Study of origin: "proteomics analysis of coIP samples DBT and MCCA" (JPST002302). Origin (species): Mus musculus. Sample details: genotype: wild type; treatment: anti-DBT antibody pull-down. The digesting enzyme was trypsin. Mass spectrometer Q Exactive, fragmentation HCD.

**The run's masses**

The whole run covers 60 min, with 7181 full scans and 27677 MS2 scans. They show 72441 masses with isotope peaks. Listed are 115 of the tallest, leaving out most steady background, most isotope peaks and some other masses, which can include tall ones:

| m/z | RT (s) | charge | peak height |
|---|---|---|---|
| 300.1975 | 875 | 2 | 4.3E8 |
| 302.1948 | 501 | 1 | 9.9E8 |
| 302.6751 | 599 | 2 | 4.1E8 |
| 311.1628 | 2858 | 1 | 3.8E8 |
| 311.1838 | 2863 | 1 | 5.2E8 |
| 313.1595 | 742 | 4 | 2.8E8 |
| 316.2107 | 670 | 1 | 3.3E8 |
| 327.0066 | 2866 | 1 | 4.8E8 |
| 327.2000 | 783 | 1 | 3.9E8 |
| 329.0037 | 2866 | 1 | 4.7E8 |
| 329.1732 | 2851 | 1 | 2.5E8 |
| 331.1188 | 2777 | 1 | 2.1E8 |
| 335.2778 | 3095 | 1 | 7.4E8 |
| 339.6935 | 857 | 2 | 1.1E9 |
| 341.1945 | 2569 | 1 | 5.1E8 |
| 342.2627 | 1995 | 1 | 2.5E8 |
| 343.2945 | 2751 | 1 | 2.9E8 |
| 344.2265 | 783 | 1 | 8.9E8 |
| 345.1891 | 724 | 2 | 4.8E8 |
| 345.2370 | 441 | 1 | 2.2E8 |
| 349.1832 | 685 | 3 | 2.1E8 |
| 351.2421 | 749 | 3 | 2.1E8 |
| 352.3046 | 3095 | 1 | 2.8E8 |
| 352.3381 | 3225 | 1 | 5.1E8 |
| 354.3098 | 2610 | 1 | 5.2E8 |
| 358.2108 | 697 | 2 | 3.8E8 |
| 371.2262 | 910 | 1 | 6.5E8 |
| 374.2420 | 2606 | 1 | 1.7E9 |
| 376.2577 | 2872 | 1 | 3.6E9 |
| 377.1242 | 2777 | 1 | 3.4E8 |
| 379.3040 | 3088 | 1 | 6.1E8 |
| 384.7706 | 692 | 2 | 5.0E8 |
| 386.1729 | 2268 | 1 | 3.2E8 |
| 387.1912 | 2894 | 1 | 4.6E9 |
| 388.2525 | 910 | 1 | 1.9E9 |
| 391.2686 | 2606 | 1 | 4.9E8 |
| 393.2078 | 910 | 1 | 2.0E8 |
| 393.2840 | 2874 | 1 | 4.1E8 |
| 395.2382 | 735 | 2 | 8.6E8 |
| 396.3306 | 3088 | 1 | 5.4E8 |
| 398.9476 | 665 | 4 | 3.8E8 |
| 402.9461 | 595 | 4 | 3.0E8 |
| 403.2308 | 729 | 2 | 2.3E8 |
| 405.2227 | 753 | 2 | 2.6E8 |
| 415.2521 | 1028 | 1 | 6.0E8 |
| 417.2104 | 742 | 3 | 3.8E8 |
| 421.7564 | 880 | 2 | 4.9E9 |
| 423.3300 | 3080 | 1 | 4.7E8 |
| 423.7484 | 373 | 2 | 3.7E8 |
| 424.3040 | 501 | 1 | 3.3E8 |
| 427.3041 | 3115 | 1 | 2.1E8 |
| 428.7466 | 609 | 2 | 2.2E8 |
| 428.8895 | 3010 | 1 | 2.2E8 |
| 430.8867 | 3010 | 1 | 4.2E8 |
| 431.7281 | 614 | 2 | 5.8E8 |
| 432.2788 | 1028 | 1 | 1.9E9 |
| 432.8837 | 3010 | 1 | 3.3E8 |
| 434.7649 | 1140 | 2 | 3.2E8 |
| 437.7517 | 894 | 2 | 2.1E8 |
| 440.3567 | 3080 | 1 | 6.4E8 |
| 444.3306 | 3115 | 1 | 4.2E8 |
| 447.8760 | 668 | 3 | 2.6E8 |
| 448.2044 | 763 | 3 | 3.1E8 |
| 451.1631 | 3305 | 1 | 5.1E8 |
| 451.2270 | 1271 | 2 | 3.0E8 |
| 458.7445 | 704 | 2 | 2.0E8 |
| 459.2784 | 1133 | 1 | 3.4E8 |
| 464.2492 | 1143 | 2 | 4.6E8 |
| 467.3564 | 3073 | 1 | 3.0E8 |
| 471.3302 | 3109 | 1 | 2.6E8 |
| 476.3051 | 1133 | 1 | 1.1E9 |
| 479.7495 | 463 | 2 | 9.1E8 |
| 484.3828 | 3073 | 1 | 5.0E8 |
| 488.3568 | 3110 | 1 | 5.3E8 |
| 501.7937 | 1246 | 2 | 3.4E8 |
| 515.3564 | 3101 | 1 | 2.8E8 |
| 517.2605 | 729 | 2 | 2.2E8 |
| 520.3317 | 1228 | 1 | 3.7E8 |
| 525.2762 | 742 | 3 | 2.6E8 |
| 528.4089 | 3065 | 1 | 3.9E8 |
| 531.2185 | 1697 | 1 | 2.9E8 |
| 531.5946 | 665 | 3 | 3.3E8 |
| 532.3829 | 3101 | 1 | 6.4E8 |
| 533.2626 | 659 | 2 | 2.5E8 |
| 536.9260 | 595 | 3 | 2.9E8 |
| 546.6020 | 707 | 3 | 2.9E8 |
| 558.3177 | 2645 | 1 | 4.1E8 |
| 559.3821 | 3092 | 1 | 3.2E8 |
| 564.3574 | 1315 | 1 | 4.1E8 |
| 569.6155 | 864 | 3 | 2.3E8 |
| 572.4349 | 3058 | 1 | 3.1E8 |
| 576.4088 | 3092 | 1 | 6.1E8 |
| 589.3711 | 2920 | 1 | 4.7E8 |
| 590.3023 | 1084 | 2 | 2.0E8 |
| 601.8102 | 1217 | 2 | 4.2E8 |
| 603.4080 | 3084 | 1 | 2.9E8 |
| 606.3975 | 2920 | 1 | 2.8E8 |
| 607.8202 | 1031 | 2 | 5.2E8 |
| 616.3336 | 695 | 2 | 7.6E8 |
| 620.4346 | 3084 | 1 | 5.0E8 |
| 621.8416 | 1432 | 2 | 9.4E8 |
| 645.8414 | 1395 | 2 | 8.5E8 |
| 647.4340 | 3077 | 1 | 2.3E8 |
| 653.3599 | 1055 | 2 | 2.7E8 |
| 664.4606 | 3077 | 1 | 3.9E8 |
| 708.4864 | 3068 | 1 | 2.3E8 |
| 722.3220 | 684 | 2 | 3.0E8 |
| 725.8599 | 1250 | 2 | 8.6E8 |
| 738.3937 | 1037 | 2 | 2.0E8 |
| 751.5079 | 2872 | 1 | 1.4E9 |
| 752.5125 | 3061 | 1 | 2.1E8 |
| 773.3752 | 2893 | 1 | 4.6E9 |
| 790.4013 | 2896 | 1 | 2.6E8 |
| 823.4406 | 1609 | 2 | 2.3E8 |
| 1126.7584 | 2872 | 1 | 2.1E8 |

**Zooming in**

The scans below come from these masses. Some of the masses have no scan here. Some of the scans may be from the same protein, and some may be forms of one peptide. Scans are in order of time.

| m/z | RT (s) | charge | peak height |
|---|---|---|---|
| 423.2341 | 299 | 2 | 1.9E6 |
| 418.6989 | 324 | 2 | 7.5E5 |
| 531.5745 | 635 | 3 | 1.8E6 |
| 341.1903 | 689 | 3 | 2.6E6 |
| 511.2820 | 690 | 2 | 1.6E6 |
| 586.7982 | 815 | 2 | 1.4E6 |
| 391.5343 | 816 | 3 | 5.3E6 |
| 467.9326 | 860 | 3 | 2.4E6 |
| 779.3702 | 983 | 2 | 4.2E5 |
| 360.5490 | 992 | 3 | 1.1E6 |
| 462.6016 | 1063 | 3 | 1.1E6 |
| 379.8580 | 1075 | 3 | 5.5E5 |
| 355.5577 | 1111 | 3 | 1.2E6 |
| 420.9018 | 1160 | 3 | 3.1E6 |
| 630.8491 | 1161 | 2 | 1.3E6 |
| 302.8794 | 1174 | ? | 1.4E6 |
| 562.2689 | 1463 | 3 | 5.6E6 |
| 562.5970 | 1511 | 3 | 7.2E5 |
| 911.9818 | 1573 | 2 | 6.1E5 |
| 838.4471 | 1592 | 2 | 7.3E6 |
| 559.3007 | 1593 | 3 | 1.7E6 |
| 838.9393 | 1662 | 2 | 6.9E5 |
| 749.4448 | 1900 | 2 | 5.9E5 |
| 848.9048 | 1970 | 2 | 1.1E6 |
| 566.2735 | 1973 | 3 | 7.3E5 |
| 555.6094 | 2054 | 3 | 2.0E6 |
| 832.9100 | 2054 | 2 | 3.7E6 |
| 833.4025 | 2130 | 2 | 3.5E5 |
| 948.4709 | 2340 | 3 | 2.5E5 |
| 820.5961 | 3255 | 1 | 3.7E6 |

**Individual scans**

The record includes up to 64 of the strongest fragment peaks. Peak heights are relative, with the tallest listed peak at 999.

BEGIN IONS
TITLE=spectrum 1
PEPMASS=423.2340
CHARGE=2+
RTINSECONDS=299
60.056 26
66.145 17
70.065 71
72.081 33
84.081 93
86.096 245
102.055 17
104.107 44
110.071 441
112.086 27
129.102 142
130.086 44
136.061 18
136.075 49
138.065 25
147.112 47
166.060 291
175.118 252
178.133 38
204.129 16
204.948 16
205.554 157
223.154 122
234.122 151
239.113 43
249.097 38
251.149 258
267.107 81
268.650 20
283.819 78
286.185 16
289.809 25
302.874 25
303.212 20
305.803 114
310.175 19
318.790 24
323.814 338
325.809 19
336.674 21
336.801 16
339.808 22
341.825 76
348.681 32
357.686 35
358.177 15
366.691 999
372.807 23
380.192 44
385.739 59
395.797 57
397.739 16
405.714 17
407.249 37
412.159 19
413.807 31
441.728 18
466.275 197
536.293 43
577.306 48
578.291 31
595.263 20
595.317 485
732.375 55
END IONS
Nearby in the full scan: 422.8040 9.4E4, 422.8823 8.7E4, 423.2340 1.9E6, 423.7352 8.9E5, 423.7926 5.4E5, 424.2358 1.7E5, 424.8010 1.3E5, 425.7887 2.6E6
Peptide call: LHSVSFR [low, 55%]; else something unlisted [low, 45%]
From: Aminopeptidase RNPEPL1 (Rnpepl1, G5E872), if the peptide is right
Interpreted peaks: imm(V) 72.081, imm(L/I) 86.096, imm(H) 110.071, imm(R-NH3) 112.086, y1 175.118, a2 223.154, b2 251.149, y6-H2O²⁺ 357.686, y6-NH3²⁺ 358.177, y6²⁺ 366.691, y5-H2O 577.306, y5-NH3 578.291, y5 595.317, y6 732.375

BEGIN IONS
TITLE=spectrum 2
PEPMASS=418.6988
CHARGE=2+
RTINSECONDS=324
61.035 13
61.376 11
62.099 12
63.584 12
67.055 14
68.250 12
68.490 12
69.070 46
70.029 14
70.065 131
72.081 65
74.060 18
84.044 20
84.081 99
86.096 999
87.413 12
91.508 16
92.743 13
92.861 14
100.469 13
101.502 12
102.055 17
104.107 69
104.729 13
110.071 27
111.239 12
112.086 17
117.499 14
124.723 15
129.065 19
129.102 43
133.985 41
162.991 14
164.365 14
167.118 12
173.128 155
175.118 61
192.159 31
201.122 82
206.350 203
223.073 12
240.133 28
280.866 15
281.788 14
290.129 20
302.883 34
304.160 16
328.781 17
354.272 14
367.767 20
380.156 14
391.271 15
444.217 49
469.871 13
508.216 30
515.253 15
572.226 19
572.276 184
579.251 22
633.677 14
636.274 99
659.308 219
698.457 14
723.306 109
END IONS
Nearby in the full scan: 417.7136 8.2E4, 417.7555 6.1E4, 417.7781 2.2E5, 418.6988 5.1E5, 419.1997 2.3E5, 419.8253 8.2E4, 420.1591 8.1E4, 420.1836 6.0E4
Peptide call: ISGAGM[Oxidation]ER [very high, 99%]
From: Heterogeneous nuclear ribonucleoprotein M (Hnrnpm, Q9D0E1)
Interpreted peaks: imm(E-H2O) 84.044, imm(L/I) 86.096, imm(E) 102.055, imm(R-NH3) 112.086, int GA 129.065, a2 173.128, y1 175.118, b2 201.122, b3-H2O 240.133, y5²⁺ 290.129, y2 304.160, y4-CH4SO 444.217, y4 508.216, y5-CH4SO 515.253, y6-CH4SO 572.276, y5 579.251, y6 636.274, y7-CH4SO 659.308, y7 723.306

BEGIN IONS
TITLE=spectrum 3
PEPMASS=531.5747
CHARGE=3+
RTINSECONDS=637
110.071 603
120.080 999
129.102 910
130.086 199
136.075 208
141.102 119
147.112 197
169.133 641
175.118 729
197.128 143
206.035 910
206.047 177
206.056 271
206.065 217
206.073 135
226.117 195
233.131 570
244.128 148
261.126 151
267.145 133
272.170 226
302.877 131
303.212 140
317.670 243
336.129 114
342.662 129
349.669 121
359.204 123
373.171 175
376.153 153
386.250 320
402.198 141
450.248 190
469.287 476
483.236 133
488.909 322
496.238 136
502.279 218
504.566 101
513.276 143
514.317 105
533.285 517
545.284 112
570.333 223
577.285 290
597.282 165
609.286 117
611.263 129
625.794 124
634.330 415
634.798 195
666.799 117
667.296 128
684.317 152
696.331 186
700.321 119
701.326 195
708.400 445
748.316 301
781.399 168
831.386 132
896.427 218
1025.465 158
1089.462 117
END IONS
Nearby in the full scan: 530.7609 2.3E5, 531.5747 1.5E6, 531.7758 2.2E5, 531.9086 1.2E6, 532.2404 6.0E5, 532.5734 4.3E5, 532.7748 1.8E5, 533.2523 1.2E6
Peptide call: M[Oxidation]LDKEDFTM[Dioxidation]MKR [low, 55%]; else M[Oxidation]LDKEDFTMM[Dioxidation]KR [very low, 35%]
From: Glycogen [starch] synthase, muscle (Gys1, Q9Z1E4)
Interpreted peaks under the best match: imm(F) 120.080, y1 175.118, b2-CH4SO 197.128, a2 233.131, b2 261.126, y2 303.212, y5²⁺ 349.669, int DKE 373.171, b3 376.153, y4 597.282, y9²⁺ 609.286, y10²⁺ 666.799, y10²⁺ iso1 667.296, b6-CH4SO 684.317, b6 748.316, b7-CH4SO 831.386, y8 1089.462

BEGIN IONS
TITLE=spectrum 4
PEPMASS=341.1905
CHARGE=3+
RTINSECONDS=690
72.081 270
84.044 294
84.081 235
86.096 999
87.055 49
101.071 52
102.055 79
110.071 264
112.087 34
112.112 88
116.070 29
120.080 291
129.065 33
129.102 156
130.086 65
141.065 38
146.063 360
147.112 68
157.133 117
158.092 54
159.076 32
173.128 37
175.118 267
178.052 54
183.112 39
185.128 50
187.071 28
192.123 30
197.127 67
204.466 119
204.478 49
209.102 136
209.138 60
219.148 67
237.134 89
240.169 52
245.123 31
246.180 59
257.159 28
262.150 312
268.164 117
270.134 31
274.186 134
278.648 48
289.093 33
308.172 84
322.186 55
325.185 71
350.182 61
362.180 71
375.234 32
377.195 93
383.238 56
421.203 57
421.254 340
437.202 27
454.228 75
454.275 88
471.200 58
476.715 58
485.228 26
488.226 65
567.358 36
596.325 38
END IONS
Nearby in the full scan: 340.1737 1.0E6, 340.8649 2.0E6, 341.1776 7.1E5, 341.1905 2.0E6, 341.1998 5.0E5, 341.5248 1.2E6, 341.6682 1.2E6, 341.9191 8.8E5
Peptide call: KAC[Carbamidomethyl]QIFVR [high, 95%]
From: Heterogeneous nuclear ribonucleoprotein M (Hnrnpm, Q9D0E1)
Interpreted peaks: imm(V) 72.081, imm(Q-NH3) 84.044, imm(K-NH3) 84.081, imm(L/I) 86.096, imm(Q) 101.071, imm(R-NH3) 112.087, imm(F) 120.080, y1-NH3 158.092, y1 175.118, b2-NH3 183.112, y2-NH3 257.159, y2 274.186, y3 421.254, b4-NH3 471.200, b4 488.226

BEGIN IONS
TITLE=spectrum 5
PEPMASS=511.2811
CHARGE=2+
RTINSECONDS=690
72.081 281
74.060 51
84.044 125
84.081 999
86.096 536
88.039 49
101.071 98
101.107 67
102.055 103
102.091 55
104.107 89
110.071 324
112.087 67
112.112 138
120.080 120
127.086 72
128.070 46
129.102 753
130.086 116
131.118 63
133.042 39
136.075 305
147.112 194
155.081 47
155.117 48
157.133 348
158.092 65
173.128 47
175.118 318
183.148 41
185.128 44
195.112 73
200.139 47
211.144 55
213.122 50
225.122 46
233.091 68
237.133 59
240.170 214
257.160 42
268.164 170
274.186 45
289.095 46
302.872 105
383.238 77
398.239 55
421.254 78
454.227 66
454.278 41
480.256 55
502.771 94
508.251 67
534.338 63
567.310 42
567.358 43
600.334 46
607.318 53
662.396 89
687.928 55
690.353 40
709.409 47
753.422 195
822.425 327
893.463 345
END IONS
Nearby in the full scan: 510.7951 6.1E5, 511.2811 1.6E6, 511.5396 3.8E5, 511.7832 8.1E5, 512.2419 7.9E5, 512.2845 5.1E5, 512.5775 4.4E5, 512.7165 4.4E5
Same neutral mass as scan 4, in a different charge state and at about the same time. Recurring here: scan 4's y1, y2 and y3.
Peptide call: KAC[Carbamidomethyl]QIFVR [very high, 99%]
From: Heterogeneous nuclear ribonucleoprotein M (Hnrnpm, Q9D0E1)
Interpreted peaks: imm(V) 72.081, imm(Q-NH3) 84.044, imm(K-NH3) 84.081, imm(L/I) 86.096, imm(Q) 101.071, a1 101.107, imm(R-NH3) 112.087, imm(F) 120.080, imm(C(cam)) 133.042, y1-NH3 158.092, y1 175.118, b2 200.139, y2-NH3 257.160, y2 274.186, y3 421.254, parent-NH3²⁺ 502.771, y4 534.338, y5 662.396, y6 822.425, y7 893.463

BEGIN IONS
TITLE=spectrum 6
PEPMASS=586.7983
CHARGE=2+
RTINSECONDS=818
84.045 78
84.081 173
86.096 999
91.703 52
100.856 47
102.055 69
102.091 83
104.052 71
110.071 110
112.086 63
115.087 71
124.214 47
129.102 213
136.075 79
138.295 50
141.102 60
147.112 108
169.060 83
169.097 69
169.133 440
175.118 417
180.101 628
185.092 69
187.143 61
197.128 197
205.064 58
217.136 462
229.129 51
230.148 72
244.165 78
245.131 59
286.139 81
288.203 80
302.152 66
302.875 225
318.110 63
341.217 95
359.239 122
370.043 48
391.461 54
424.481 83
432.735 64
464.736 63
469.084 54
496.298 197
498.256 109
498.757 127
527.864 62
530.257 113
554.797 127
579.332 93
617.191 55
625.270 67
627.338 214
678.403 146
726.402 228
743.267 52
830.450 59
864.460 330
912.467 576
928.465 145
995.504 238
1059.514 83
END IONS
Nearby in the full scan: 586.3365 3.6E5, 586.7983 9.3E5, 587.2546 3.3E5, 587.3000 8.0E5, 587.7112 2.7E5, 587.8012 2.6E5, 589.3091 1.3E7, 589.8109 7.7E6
Peptide call: IM[Oxidation]GEVMHALR [very high, 98%]
From: LIM domain-binding protein 3 (Ldb3, Q9JKS4)
Interpreted peaks: imm(E-H2O) 84.045, imm(L/I) 86.096, imm(E) 102.055, imm(M) 104.052, imm(H) 110.071, imm(R-NH3) 112.086, y1 175.118, b2-CH4SO 197.128, int GEV 286.139, y2 288.203, y3 359.239, y4 496.298, y9-CH4SO²⁺ 498.256, y9-CH4SO²⁺ iso1 498.757, y9²⁺ 530.257, parent-CH4SO²⁺ 554.797, y5 627.338, y6 726.402, y8 912.467, y9-CH4SO 995.504, y9 1059.514

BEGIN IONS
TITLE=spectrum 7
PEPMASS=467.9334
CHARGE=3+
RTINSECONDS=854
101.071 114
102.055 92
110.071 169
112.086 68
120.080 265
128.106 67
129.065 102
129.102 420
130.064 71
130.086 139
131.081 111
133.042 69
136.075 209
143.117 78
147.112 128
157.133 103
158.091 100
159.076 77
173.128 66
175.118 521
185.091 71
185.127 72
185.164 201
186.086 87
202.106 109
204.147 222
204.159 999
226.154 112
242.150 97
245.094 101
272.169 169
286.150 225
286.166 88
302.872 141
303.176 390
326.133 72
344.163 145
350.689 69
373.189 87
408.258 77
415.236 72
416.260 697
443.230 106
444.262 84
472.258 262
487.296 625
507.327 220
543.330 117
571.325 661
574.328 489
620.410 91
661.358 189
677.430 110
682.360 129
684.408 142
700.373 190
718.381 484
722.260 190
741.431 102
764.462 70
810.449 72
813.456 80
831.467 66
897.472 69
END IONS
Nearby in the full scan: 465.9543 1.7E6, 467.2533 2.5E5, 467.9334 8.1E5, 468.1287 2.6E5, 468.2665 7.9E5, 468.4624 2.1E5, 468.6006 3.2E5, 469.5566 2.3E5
Peptide call: KPM[Oxidation]VVLGSSALQR [very high, 99%]
From: NADH-ubiquinone oxidoreductase 75 kDa subunit, mitochondrial (Ndufs1, Q91VD9)
Interpreted peaks: imm(Q) 101.071, imm(R-NH3) 112.086, int SA-CO 131.081, int AL-CO 157.133, y1-NH3 158.091, int SA 159.076, y1 175.118, int AL 185.127, b2 226.154, int LQ 242.150, int PM[Oxidation] 245.094, y2-NH3 286.150, b5²⁺ 286.166, y2 303.176, int PM[Oxidation]V 344.163, y7-H2O²⁺ 350.689, b3 373.189, b4-CH4SO 408.258, y3 416.260, int PM[Oxidation]VV 443.230, a4 444.262, b4 472.258, y4 487.296, b5-CH4SO 507.327, a5 543.330, b5 571.325, y5 574.328, b6-CH4SO 620.410, y6 661.358, b7-CH4SO 677.430, b6 684.408, y7-H2O 700.373, y7 718.381, b7 741.431, b8-CH4SO 764.462, b8-H2O 810.449, y8-H2O 813.456, y8 831.467

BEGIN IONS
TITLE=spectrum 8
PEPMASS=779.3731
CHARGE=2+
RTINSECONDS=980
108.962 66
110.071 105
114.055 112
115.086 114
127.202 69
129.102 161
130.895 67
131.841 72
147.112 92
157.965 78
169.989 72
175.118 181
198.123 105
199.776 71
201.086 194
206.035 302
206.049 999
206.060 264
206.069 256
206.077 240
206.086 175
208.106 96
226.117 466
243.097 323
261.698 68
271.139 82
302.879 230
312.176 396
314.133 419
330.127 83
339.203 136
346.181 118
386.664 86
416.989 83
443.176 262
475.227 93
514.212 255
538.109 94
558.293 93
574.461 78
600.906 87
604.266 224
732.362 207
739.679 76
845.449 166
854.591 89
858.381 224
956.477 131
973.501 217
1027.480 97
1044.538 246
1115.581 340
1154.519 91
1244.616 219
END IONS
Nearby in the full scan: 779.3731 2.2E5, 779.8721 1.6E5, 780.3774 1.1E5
Peptide call: [Acetyl]-AEAEAAQLKEEGNR [very high, 99%]
From: Protein unc-45 homolog B (Unc45b, Q8CGY6)
Interpreted peaks: b1 114.055, y1 175.118, b2 243.097, int AAQ 271.139, b3 314.133, int EAE 330.127, y3 346.181, b4 443.176, y4 475.227, b5 514.212, y10²⁺ 558.293, y5 604.266, y6 732.362, y7 845.449, y8-NH3 956.477, y8 973.501, y9 1044.538, y10 1115.581, y11 1244.616

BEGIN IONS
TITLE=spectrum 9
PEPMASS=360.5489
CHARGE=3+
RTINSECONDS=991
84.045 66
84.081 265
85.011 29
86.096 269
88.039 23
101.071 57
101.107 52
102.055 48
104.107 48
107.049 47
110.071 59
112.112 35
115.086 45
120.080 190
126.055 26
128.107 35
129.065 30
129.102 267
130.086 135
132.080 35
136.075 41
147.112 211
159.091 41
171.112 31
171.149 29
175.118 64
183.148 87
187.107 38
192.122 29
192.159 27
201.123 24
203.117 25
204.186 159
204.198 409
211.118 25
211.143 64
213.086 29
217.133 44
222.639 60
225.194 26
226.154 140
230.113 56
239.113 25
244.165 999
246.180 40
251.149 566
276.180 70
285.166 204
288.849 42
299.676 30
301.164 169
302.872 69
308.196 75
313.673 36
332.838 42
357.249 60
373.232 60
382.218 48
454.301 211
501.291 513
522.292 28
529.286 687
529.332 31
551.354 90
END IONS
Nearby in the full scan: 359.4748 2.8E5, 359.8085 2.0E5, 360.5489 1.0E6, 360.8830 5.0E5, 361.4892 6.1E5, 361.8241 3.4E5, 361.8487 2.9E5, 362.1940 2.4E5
Peptide call: GARPFPPLPK [very high, 99%]
From: Myosin light chain kinase 3 (Mylk3, Q3UIZ8)
Interpreted peaks: imm(K-NH3) 84.081, imm(L/I) 86.096, a2 101.071, imm(K) 101.107, imm(F) 120.080, b2 129.065, y1-H2O 129.102, y1-NH3 130.086, y1 147.112, int PL-CO 183.148, int PL 211.143, y2-H2O 226.154, y2 244.165, y5²⁺ 276.180, b3 285.166, int PPL 308.196, b6²⁺ 313.673, y3 357.249, b4 382.218, y4 454.301, a5 501.291, b5 529.286, y5 551.354

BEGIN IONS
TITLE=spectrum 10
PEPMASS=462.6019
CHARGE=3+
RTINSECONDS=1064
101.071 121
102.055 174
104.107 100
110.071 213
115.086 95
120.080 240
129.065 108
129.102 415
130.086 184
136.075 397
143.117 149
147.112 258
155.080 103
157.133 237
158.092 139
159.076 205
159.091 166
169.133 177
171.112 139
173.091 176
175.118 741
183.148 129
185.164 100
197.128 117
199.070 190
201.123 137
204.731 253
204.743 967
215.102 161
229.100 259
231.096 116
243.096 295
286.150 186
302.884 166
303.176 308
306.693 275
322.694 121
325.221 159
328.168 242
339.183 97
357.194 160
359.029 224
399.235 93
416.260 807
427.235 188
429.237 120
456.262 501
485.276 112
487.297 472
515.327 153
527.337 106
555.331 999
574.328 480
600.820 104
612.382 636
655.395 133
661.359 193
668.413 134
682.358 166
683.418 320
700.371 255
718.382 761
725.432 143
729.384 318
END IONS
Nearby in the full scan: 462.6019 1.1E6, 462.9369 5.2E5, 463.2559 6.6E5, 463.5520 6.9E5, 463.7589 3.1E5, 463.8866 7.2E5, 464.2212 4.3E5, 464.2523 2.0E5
Against scan 7, this peptide measures about 15.99 Da lighter. The peaks in common include that scan's y1, y2, y3, y4, y5, y6 and y7. Moved by the same mass: scan 7's b3 to 357.194, b4 to 456.262, b5 to 555.331, b6 to 668.413, b7 to 725.432.
Peptide call: KPMVVLGSSALQR [very high, 99%]
From: NADH-ubiquinone oxidoreductase 75 kDa subunit, mitochondrial (Ndufs1, Q91VD9)
Interpreted peaks: imm(Q) 101.071, y1-NH3 158.092, y1 175.118, y2-NH3 286.150, y2 303.176, int PMV 328.168, b3-H2O 339.183, b3 357.194, y3-NH3 399.235, y3 416.260, int PMVV 427.235, b4 456.262, y4 487.297, a5 527.337, b5 555.331, y5 574.328, y6 661.359, b6 668.413, y7-H2O 700.371, y7 718.382, b7 725.432

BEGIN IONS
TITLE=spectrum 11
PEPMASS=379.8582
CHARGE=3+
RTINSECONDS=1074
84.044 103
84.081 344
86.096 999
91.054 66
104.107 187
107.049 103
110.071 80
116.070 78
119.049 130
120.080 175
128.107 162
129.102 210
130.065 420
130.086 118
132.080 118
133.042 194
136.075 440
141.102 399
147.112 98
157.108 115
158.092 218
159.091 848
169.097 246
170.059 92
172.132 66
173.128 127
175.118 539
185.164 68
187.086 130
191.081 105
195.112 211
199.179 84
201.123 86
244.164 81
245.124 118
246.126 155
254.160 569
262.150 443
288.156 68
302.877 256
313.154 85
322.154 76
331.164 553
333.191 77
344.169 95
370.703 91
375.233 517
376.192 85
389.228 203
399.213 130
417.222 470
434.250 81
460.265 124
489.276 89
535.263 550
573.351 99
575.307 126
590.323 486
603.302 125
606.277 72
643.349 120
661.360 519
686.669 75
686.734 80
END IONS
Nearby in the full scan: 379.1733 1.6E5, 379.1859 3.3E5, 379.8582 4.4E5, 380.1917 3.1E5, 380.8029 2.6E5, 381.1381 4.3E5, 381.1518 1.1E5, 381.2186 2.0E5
Peptide call: RPYWC[Carbamidomethyl]ISR [very high, 99%]
From: Isoleucine--tRNA ligase, mitochondrial (Iars2, Q8BIJ6)
Interpreted peaks: imm(L/I) 86.096, imm(C(cam)) 133.042, imm(Y) 136.075, y1-H2O 157.108, y1-NH3 158.092, imm(W) 159.091, int IS-CO 173.128, y1 175.118, int IS 201.123, y2-NH3 245.124, b2 254.160, y2 262.150, y3 375.233, a3 389.228, b3-H2O 399.213, b3 417.222, y4 535.263, a4 575.307, b4 603.302

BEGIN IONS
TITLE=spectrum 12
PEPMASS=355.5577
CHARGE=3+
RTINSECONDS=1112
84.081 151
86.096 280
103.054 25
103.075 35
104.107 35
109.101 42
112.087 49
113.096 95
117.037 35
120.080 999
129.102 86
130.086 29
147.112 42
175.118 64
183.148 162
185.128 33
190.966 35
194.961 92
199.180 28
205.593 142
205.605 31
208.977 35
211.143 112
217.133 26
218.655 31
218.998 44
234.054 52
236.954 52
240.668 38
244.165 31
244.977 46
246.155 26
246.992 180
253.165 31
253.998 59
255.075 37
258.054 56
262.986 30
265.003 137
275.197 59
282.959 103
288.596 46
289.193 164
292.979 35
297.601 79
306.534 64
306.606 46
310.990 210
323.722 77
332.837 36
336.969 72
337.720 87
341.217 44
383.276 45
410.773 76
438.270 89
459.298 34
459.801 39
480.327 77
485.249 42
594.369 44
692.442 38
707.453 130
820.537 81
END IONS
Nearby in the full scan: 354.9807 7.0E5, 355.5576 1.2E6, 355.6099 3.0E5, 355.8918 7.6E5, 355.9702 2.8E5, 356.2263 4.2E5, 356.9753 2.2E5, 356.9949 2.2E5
Peptide call: FPLLRPPPK [very high, 99%]
From: Isoleucine--tRNA ligase, mitochondrial (Iars2, Q8BIJ6)
Interpreted peaks: imm(K-NH3) 84.081, imm(L/I) 86.096, imm(R-NH3) 112.087, imm(F) 120.080, y1-H2O 129.102, y1-NH3 130.086, y1 147.112, a2 217.133, y2 244.165, y8³⁺ 306.534, y3 341.217, int LLR 383.276, y7²⁺ 410.773, y4 438.270, y8²⁺ 459.298, y8²⁺ iso1 459.801, int PLLR 480.327, y5 594.369, y6 707.453, y7 820.537

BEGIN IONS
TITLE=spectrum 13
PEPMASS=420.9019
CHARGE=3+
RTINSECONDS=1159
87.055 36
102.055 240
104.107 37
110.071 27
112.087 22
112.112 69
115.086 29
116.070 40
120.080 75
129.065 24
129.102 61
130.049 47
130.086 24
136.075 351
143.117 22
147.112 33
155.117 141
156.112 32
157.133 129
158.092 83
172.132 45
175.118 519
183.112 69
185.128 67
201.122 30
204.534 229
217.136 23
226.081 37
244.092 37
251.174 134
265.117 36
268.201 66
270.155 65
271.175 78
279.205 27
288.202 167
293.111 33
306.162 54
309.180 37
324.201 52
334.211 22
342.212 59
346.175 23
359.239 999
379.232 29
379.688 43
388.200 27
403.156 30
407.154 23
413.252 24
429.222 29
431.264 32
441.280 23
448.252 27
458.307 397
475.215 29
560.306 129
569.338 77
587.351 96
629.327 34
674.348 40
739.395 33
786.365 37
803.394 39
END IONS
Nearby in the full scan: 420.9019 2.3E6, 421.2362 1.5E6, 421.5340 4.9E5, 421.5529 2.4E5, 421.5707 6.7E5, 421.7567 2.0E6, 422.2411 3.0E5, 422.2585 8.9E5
Peptide call: MTREREVALR [high, 90%]
From: Uncharacterized protein (Fibp, Q8BTK1)
Interpreted peaks: imm(E) 102.055, imm(R-NH3) 112.087, int AL-CO 157.133, y1-NH3 158.092, y1 175.118, int AL 185.128, y2-NH3 271.175, y2 288.202, y3-NH3 342.212, y3 359.239, y4-NH3 441.280, y4 458.307, y5-H2O 569.338, y5 587.351

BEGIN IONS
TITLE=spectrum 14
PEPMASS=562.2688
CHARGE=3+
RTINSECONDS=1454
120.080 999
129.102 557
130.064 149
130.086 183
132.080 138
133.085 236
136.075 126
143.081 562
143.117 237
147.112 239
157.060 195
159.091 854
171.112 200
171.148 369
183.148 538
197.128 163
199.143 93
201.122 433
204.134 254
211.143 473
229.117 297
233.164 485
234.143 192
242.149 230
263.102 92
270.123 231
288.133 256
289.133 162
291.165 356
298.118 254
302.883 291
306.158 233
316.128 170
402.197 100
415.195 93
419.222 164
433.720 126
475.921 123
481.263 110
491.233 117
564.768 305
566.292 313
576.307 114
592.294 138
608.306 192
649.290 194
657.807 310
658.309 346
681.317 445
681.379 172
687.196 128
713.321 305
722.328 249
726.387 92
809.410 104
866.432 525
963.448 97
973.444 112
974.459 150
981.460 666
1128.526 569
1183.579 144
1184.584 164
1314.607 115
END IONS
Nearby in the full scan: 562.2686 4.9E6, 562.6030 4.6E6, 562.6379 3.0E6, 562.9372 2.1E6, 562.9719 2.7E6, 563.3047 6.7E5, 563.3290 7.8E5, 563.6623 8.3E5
Peptide call: AAVEWFDGKDFQGSK [very high, 99%]
From: RNA-binding protein EWS (Ewsr1, Q61545)
Interpreted peaks: imm(F) 120.080, y1-H2O 129.102, y1-NH3 130.086, b2 143.081, int AV-CO 143.117, y1 147.112, imm(W) 159.091, int AV 171.112, int VE-CO 201.122, int VE 229.117, y2 234.143, b3 242.149, int FD 263.102, int EW-CO 288.133, y3 291.165, int EW-H2O 298.118, int EW 316.128, y4-NH3 402.197, int VEW 415.195, y4 419.222, y8²⁺ 433.720, y9²⁺ 491.233, y10²⁺ 564.768, y5 566.292, y11-NH3²⁺ 649.290, y11²⁺ 657.807, y11²⁺ iso1 658.309, y6 681.317, y12-H2O²⁺ 713.321, y12²⁺ 722.328, y7 809.410, y8 866.432, y9-H2O 963.448, y9 981.460, y10 1128.526, y11 1314.607

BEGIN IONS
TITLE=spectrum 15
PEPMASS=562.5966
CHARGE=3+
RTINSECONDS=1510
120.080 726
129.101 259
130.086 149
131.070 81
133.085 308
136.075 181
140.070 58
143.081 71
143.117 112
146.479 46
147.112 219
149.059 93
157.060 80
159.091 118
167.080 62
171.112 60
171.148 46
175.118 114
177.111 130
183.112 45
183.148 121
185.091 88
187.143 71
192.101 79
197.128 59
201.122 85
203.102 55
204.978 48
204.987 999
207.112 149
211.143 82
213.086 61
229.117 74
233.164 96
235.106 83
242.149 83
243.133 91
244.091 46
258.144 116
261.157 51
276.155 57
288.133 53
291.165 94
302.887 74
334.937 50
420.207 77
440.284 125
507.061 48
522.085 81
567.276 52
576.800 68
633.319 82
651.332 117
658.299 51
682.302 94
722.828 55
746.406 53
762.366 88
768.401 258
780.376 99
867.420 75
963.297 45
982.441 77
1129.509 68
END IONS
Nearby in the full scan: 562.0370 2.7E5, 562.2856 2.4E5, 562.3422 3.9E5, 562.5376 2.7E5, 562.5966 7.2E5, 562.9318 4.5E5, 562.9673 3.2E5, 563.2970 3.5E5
Against scan 14, the neutral mass is about 0.98 Da heavier. The peaks in common include scan 14's b2, b3, y1 and y3. Moved by the same mass: that scan's y4 to 420.207, y5 to 567.276, y6 to 682.302, y8 to 867.420, y9 to 982.441.
Peptide call: AAVEWFDGKDFQ[Deamidated]GSK [very high, 99%]
From: RNA-binding protein EWS (Ewsr1, Q61545)
Interpreted peaks: imm(F) 120.080, y1-H2O 129.101, y1-NH3 130.086, b2 143.081, y1 147.112, imm(W) 159.091, b3 242.149, y3 291.165, y4 420.207, y5 567.276, y11²⁺ 658.299, y6 682.302, y8 867.420, y9 982.441, y10 1129.509

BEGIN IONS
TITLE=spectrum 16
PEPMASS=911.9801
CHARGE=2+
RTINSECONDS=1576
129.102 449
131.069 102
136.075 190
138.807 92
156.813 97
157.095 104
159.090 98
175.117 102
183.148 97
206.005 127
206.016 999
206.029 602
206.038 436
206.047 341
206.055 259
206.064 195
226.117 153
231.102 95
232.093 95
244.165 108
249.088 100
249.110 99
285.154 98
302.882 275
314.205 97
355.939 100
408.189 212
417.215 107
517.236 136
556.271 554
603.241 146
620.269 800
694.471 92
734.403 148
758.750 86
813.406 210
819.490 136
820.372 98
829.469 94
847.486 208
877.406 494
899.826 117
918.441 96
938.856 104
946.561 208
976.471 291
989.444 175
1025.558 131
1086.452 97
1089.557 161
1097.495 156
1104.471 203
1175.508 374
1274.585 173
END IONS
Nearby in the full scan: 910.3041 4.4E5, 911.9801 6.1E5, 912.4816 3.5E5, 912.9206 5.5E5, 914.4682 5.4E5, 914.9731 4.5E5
Peptide call: KLYESLLVGSLPDM[Oxidation]NK [high, 90%]
From: Glycogen [starch] synthase, muscle (Gys1, Q9Z1E4)
Interpreted peaks: y1-H2O 129.102, imm(Y) 136.075, int SLL 314.205, y3 408.189, y5-CH4SO 556.271, y5-NH3 603.241, y5 620.269, b6 734.403, y8-CH4SO 813.406, a7 819.490, b7-H2O 829.469, b7 847.486, y8 877.406, b8 946.561, y9 976.471, y10-CH4SO 1025.558, y10 1089.557

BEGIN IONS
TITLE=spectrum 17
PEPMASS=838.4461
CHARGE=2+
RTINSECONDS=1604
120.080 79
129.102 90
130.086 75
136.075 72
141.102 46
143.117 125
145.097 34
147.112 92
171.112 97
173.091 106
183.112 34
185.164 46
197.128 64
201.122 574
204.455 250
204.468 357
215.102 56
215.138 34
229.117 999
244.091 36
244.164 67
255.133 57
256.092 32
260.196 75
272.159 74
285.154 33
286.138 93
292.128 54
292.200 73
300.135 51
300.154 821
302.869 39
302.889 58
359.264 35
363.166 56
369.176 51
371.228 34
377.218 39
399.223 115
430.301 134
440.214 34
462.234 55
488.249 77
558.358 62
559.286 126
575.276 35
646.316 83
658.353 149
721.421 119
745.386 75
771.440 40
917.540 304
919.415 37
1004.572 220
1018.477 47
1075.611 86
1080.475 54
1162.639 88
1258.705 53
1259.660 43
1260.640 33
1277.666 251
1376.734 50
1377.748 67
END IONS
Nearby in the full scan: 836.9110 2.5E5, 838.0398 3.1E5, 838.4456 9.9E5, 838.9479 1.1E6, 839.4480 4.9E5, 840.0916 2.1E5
Peptide call: DLAVDSASPVYQAVIK [very high, 99%]
From: LIM domain-binding protein 3 (Ldb3, Q9JKS4)
Interpreted peaks: y1-H2O 129.102, y1-NH3 130.086, imm(Y) 136.075, int AV-CO 143.117, y1 147.112, int AV 171.112, int PV 197.128, a2 201.122, int VD 215.102, b2 229.117, y2 260.196, a3 272.159, int AVD 286.138, int YQ 292.128, b3 300.154, y3 359.264, int YQA 363.166, a4 371.228, b4 399.223, y4 430.301, int VYQA 462.234, int PVYQ 488.249, y5 558.358, int PVYQA 559.286, int PVYQAV 658.353, y6 721.421, y8 917.540, y9 1004.572, y10 1075.611, y11 1162.639, y12-H2O 1259.660, y12-NH3 1260.640, y12 1277.666, y13 1376.734, y13 iso1 1377.748

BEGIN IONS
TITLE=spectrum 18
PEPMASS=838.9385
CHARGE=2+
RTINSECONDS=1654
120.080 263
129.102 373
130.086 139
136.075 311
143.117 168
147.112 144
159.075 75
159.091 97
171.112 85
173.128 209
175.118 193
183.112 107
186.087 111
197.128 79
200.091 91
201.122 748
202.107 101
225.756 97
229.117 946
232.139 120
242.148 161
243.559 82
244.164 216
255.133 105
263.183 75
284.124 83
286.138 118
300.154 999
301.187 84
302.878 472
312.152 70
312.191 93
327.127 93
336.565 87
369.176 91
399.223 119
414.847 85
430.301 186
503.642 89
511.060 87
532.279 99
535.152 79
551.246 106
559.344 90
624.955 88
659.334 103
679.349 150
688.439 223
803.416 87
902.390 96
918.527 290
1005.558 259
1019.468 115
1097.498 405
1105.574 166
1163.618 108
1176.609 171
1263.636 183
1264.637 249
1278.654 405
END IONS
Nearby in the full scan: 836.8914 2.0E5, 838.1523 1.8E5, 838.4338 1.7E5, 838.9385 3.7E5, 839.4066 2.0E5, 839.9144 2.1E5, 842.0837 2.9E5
Relative to scan 17, the neutral mass is about 0.98 Da heavier. The peaks in common include that scan's b2, b3, b4, y1 and y4. Moved by the same mass: that scan's y5 to 559.344, y8 to 918.527, y9 to 1005.558, y11 to 1163.618, y12 to 1278.654.
Peptide call: DLAVDSASPVYQ[Deamidated]AVIK [very high, 99%]
From: LIM domain-binding protein 3 (Ldb3, Q9JKS4)
Interpreted peaks: y1-H2O 129.102, y1-NH3 130.086, imm(Y) 136.075, int AV-CO 143.117, y1 147.112, int SA 159.075, int AV 171.112, int PV 197.128, a2 201.122, b2 229.117, int AVD 286.138, b3 300.154, b4 399.223, y4 430.301, y5 559.344, int PVYQ[Deamidated]AV 659.334, y8 918.527, y9 1005.558, y11 1163.618, y12 1278.654

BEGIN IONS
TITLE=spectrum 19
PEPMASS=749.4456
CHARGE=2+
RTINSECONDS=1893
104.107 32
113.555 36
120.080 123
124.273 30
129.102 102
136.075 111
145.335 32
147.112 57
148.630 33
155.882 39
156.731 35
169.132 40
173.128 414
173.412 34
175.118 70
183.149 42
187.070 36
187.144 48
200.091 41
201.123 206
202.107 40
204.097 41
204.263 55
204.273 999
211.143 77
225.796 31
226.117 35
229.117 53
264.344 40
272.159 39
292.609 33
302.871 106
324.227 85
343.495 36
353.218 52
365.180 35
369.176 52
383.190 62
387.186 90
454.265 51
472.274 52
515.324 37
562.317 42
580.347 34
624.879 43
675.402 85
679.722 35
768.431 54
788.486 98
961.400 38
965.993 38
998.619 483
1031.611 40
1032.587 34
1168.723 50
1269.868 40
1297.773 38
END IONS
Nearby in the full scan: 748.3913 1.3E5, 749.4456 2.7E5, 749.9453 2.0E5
Peptide call: TVEGLPLIINTSLK [very high, 99%]
From: Myosin light chain kinase 3 (Mylk3, Q3UIZ8)
Interpreted peaks: y1-H2O 129.102, y1 147.112, a2 173.128, b2 201.123, int LPL 324.227, b4-H2O 369.176, b4 387.186, y5 562.317, y6 675.402, y7 788.486, y9 998.619, y11 1168.723, y12 1297.773

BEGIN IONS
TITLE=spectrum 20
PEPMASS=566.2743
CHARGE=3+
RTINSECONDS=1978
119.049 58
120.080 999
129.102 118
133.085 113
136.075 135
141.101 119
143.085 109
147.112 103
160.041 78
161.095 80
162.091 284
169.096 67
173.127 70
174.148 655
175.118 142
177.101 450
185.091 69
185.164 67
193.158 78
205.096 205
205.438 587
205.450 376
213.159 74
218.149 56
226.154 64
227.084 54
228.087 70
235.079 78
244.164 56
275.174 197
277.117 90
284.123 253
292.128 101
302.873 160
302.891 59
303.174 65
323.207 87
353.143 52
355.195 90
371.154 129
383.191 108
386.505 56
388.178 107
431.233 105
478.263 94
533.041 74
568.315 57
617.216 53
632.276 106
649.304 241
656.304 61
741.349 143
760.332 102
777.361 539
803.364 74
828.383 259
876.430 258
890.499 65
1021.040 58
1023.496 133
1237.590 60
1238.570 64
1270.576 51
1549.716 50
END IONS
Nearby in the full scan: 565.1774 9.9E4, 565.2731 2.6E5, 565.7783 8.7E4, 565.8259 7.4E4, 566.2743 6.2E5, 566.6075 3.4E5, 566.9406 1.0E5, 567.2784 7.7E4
Peptide call: GFSPADVFVQW[Dioxidation]QQR [high, 90%]
Interpreted peaks: imm(F) 120.080, y1 175.118, a2 177.101, b2 205.096, int PAD 284.123, b3 292.128, y2 303.174, int SPAD 371.154, int PADV 383.191, y3 431.233, y4-NH3 632.276, y4 649.304, b7-H2O 656.304, y5-NH3 760.332, y5 777.361, b8-H2O 803.364, y6 876.430, y7 1023.496, y9 1237.590

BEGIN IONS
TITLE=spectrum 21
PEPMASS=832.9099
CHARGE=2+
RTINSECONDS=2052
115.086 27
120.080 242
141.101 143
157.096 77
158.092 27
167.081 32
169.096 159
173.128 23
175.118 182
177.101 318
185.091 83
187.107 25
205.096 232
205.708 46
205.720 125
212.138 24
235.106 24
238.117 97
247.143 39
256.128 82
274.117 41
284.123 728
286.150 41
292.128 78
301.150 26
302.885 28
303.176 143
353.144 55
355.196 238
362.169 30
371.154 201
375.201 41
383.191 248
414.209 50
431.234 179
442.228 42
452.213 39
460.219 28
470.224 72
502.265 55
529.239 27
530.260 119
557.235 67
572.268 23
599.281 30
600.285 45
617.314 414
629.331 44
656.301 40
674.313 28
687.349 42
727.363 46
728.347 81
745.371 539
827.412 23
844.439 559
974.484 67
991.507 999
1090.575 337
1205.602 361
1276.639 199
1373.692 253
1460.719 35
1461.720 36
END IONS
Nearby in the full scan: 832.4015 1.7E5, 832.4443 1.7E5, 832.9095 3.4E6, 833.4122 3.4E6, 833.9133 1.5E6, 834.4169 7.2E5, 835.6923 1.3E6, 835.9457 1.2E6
Compared with scan 20, this peptide measures about 32.00 Da lighter. Recurring here: scan 20's b2, b3, y1, y2 and y3. Moved by the same mass: scan 20's y4 to 617.314, y5 to 745.371, y6 to 844.439, y7 to 991.507, y9 to 1205.602.
Peptide call: GFSPADVFVQWQQR [very high, 99%]
Interpreted peaks: imm(F) 120.080, int PA-CO 141.101, int SP-CO 157.096, y1-NH3 158.092, int SP-H2O 167.081, int PA 169.096, y1 175.118, a2 177.101, int SP 185.091, b2 205.096, int FS 235.106, int SPA-H2O 238.117, int VF 247.143, int SPA 256.128, b3-H2O 274.117, int PAD 284.123, y2-NH3 286.150, b3 292.128, y2 303.176, int DVF 362.169, int SPAD 371.154, int FVQ 375.201, int PADV 383.191, y3-NH3 414.209, y3 431.234, b5 460.219, int PADVF 530.260, b6-H2O 557.235, y4-NH3 600.285, y4 617.314, int PADVFV 629.331, b7-H2O 656.301, b7 674.313, y11²⁺ 687.349, y5-NH3 728.347, y5 745.371, y6-NH3 827.412, y6 844.439, y7-NH3 974.484, y7 991.507, y8 1090.575, y9 1205.602, y10 1276.639, y11 1373.692, y12 1460.719, y12 iso1 1461.720

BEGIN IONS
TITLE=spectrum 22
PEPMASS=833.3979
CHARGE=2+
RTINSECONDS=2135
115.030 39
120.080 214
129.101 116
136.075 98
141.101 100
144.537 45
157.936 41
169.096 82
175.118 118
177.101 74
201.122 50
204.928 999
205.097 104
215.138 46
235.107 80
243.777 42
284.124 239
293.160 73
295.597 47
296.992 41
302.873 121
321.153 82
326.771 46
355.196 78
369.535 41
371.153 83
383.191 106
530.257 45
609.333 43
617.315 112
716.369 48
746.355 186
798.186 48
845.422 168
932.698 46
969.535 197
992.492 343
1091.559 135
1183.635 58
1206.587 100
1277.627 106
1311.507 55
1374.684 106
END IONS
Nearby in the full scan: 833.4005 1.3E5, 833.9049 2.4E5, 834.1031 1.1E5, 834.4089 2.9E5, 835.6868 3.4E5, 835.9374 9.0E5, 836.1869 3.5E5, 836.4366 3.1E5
Relative to scan 21, this peptide measures about 0.98 Da heavier. Recurring here: that scan's b2, y1 and y4. Moved by the same mass: that scan's y5 to 746.355, y6 to 845.422, y7 to 992.492, y8 to 1091.559, y9 to 1206.587.
Peptide call: GFSPADVFVQ[Deamidated]WQQR [high, 95%]
Interpreted peaks: imm(F) 120.080, y1 175.118, a2 177.101, b2 205.097, int PAD 284.124, int SPAD 371.153, int PADV 383.191, int PADVF 530.257, y4 617.315, y5 746.355, y6 845.422, y7 992.492, y8 1091.559, y9 1206.587, y10 1277.627, y11 1374.684

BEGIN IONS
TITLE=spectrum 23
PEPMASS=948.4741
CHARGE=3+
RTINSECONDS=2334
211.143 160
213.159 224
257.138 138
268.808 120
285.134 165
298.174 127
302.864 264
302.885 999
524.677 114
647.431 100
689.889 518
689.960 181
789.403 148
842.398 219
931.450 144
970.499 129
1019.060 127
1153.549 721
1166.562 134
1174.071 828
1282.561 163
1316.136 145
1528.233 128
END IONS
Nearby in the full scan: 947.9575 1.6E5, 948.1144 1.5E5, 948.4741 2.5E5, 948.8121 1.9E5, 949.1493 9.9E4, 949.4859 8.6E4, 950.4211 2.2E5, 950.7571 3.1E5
Peptide call: VIFHPEFLSSTSPLLPVDYEEFVR + a sodium ion in place of a proton (+21.982 Da) (site open) [low, 40%]; else something unlisted [low, 60%]
From: Glycogen [starch] synthase, muscle (Gys1, Q9Z1E4), if the peptide is right
Interpreted peaks: b2 213.159, int SPL 298.174, b14²⁺ 789.403, y6 842.398, y9 1153.549, y20²⁺ 1174.071, y22²⁺ 1316.136

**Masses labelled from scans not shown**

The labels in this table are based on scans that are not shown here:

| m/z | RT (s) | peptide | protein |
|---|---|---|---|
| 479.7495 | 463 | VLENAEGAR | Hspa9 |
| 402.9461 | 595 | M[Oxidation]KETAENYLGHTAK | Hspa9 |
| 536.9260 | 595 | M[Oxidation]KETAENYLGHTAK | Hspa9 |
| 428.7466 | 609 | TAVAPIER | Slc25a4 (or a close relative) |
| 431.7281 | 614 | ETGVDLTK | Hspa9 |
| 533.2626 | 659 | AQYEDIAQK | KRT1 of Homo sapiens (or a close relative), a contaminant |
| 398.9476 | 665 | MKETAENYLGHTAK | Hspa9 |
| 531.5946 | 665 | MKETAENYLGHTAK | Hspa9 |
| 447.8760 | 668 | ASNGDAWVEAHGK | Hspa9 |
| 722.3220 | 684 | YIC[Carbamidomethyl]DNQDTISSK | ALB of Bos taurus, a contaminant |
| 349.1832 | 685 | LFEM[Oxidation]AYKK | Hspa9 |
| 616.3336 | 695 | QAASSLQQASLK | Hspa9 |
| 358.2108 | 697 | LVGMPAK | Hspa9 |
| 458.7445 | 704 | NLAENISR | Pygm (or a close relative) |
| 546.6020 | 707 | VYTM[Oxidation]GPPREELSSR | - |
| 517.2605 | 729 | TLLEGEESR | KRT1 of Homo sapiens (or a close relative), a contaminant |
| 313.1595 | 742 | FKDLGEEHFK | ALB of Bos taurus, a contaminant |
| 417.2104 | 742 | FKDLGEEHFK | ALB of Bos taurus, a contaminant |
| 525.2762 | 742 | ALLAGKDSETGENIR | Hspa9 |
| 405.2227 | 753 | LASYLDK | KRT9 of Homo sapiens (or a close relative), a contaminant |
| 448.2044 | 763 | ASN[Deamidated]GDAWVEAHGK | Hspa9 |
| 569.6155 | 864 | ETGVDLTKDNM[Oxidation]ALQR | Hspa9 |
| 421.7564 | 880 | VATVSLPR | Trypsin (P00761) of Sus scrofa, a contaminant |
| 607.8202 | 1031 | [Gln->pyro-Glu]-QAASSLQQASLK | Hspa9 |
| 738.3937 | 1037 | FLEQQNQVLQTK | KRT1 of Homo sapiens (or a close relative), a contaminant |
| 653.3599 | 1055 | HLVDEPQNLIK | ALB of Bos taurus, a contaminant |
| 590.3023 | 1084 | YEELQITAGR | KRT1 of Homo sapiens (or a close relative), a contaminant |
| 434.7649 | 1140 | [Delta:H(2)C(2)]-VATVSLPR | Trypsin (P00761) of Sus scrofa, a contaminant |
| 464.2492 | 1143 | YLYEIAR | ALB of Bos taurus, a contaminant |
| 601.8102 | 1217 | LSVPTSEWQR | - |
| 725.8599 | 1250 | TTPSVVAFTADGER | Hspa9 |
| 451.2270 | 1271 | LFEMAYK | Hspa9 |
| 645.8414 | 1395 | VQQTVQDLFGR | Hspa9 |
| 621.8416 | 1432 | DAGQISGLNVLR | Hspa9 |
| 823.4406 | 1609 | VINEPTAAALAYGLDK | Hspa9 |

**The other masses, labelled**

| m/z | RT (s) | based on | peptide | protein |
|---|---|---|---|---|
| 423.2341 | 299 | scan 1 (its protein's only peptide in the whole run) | LHSVSFR (uncertain) | Rnpepl1, if the peptide is right (rests on one peptide) |
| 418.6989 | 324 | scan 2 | ISGAGM[Oxidation]ER | Hnrnpm |
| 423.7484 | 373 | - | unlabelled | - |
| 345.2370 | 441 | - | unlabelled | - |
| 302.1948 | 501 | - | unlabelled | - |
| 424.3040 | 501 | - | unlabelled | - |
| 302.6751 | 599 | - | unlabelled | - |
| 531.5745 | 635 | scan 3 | M[Oxidation]LDKEDFTM[Dioxidation]MKR (site uncertain) | Gys1 |
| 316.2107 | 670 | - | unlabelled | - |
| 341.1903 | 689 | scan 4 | KAC[Carbamidomethyl]QIFVR | Hnrnpm |
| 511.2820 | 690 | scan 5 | KAC[Carbamidomethyl]QIFVR | Hnrnpm |
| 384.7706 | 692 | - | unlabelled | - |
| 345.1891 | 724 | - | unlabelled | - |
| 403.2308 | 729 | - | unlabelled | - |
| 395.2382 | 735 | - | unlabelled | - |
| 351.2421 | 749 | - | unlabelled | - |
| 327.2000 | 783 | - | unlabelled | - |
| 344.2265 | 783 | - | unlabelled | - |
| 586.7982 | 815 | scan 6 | IM[Oxidation]GEVMHALR | Ldb3 |
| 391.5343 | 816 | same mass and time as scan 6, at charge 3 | IM[Oxidation]GEVMHALR | Ldb3 |
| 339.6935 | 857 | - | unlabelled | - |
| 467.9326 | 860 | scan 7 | KPM[Oxidation]VVLGSSALQR | Ndufs1 |
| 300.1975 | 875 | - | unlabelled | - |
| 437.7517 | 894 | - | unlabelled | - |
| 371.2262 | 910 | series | likely an ethoxylated polymer, one of a series 44.026 Da apart in neutral mass | - |
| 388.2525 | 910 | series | likely an ethoxylated polymer, one of a series 44.026 Da apart in neutral mass | - |
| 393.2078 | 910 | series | likely an ethoxylated polymer, one of a series 44.026 Da apart in neutral mass | - |
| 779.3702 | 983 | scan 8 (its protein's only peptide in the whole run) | [Acetyl]-AEAEAAQLKEEGNR | Unc45b (rests on one peptide) |
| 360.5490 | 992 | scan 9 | GARPFPPLPK | Mylk3 |
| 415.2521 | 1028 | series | likely an ethoxylated polymer, one of a series 44.026 Da apart in neutral mass | - |
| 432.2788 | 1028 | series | likely an ethoxylated polymer, one of a series 44.026 Da apart in neutral mass | - |
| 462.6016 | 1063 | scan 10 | KPMVVLGSSALQR | Ndufs1 |
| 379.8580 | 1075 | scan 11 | RPYWC[Carbamidomethyl]ISR | Iars2 |
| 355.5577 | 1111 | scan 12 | FPLLRPPPK | Iars2 |
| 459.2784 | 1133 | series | likely an ethoxylated polymer, one of a series 44.026 Da apart in neutral mass | - |
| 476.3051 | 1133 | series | likely an ethoxylated polymer, one of a series 44.026 Da apart in neutral mass | - |
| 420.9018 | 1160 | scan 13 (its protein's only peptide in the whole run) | MTREREVALR | Fibp (rests on one peptide) |
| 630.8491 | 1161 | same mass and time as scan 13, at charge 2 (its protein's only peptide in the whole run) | MTREREVALR | Fibp (rests on one peptide) |
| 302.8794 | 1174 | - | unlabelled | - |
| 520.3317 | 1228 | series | likely an ethoxylated polymer, one of a series 44.026 Da apart in neutral mass | - |
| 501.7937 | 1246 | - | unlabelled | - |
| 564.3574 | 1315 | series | likely an ethoxylated polymer, one of a series 44.026 Da apart in neutral mass | - |
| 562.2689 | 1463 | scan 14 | AAVEWFDGKDFQGSK | Ewsr1 |
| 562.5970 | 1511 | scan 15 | AAVEWFDGKDFQ[Deamidated]GSK | Ewsr1 |
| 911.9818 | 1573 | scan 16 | KLYESLLVGSLPDM[Oxidation]NK | Gys1 |
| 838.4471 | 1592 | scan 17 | DLAVDSASPVYQAVIK | Ldb3 |
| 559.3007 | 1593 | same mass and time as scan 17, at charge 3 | DLAVDSASPVYQAVIK | Ldb3 |
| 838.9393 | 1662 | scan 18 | DLAVDSASPVYQ[Deamidated]AVIK | Ldb3 |
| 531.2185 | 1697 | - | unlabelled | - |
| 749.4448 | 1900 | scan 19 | TVEGLPLIINTSLK | Mylk3 |
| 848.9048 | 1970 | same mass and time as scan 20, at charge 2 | GFSPADVFVQW[Dioxidation]QQR | - |
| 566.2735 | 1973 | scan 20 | GFSPADVFVQW[Dioxidation]QQR | - |
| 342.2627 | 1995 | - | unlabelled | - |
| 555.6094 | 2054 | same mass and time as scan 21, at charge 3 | GFSPADVFVQWQQR | - |
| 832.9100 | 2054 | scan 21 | GFSPADVFVQWQQR | - |
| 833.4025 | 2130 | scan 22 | GFSPADVFVQ[Deamidated]WQQR | - |
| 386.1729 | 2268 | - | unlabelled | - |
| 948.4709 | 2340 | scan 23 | VIFHPEFLSSTSPLLPVDYEEFVR with a sodium ion in place of a proton (+21.982 Da) (unlocalised) (only a guess) | Gys1, if the peptide is right |
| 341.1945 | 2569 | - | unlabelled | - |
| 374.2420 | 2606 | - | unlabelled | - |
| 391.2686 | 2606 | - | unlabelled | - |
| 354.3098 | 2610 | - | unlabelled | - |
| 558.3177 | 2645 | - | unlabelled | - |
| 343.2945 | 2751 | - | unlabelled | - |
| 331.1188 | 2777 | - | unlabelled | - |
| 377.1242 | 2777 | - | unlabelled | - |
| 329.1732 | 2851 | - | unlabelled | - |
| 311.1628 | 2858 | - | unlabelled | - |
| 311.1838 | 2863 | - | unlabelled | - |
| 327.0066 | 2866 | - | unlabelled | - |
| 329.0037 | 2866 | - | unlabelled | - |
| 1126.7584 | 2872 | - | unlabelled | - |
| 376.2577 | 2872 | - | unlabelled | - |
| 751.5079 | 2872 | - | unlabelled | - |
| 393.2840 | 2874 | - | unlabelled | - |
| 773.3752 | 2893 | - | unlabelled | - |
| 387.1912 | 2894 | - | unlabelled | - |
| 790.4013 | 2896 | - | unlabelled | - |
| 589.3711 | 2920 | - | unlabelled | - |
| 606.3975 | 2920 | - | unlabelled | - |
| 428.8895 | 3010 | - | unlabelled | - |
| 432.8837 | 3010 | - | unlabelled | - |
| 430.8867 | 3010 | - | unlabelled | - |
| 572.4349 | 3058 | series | likely an ethoxylated polymer, one of a series 44.026 Da apart in neutral mass | - |
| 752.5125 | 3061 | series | likely an ethoxylated polymer, one of a series 44.026 Da apart in neutral mass | - |
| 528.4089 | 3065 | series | likely an ethoxylated polymer, one of a series 44.026 Da apart in neutral mass | - |
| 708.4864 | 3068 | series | likely an ethoxylated polymer, one of a series 44.026 Da apart in neutral mass | - |
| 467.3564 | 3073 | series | likely an ethoxylated polymer, one of a series 44.026 Da apart in neutral mass | - |
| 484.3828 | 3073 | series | likely an ethoxylated polymer, one of a series 44.026 Da apart in neutral mass | - |
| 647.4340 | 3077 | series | likely an ethoxylated polymer, one of a series 44.026 Da apart in neutral mass | - |
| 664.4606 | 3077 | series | likely an ethoxylated polymer, one of a series 44.026 Da apart in neutral mass | - |
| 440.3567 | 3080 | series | likely an ethoxylated polymer, one of a series 44.026 Da apart in neutral mass | - |
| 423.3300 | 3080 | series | likely an ethoxylated polymer, one of a series 44.026 Da apart in neutral mass | - |
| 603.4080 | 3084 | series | likely an ethoxylated polymer, one of a series 44.026 Da apart in neutral mass | - |
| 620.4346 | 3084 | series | likely an ethoxylated polymer, one of a series 44.026 Da apart in neutral mass | - |
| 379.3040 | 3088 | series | likely an ethoxylated polymer, one of a series 44.026 Da apart in neutral mass | - |
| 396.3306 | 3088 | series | likely an ethoxylated polymer, one of a series 44.026 Da apart in neutral mass | - |
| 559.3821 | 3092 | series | likely an ethoxylated polymer, one of a series 44.026 Da apart in neutral mass | - |
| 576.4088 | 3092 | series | likely an ethoxylated polymer, one of a series 44.026 Da apart in neutral mass | - |
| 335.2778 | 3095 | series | likely an ethoxylated polymer, one of a series 44.026 Da apart in neutral mass | - |
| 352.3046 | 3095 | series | likely an ethoxylated polymer, one of a series 44.026 Da apart in neutral mass | - |
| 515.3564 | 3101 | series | likely an ethoxylated polymer, one of a series 44.026 Da apart in neutral mass | - |
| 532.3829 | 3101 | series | likely an ethoxylated polymer, one of a series 44.026 Da apart in neutral mass | - |
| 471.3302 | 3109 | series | likely an ethoxylated polymer, one of a series 44.026 Da apart in neutral mass | - |
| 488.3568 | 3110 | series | likely an ethoxylated polymer, one of a series 44.026 Da apart in neutral mass | - |
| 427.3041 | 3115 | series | likely an ethoxylated polymer, one of a series 44.026 Da apart in neutral mass | - |
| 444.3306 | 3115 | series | likely an ethoxylated polymer, one of a series 44.026 Da apart in neutral mass | - |
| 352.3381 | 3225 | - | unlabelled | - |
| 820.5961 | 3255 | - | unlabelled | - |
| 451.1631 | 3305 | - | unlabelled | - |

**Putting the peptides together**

- Scans 2, 4 and 5: 2 peptides of Heterogeneous nuclear ribonucleoprotein M (Hnrnpm, Q9D0E1). These scans cover residues 410-417 and 650-657 of its 729 residues.
- Scans 3 and 16: 2 peptides of Glycogen [starch] synthase, muscle (Gys1, Q9Z1E4). These scans cover residues 403-430 of its 738 residues. Scan 23 may belong here too.
- Scans 6, 17 and 18: 2 peptides of LIM domain-binding protein 3 (Ldb3, Q9JKS4). These scans cover residues 233-248 and 613-622 of its 723 residues.
- Scans 9 and 19: 2 peptides of Myosin light chain kinase 3 (Mylk3, Q3UIZ8). These scans cover residues 204-217 and 372-381 of its 795 residues.
- Scans 11 and 12: 2 peptides of Isoleucine--tRNA ligase, mitochondrial (Iars2, Q8BIJ6). These scans cover residues 273-281 and 517-524 of its 1012 residues.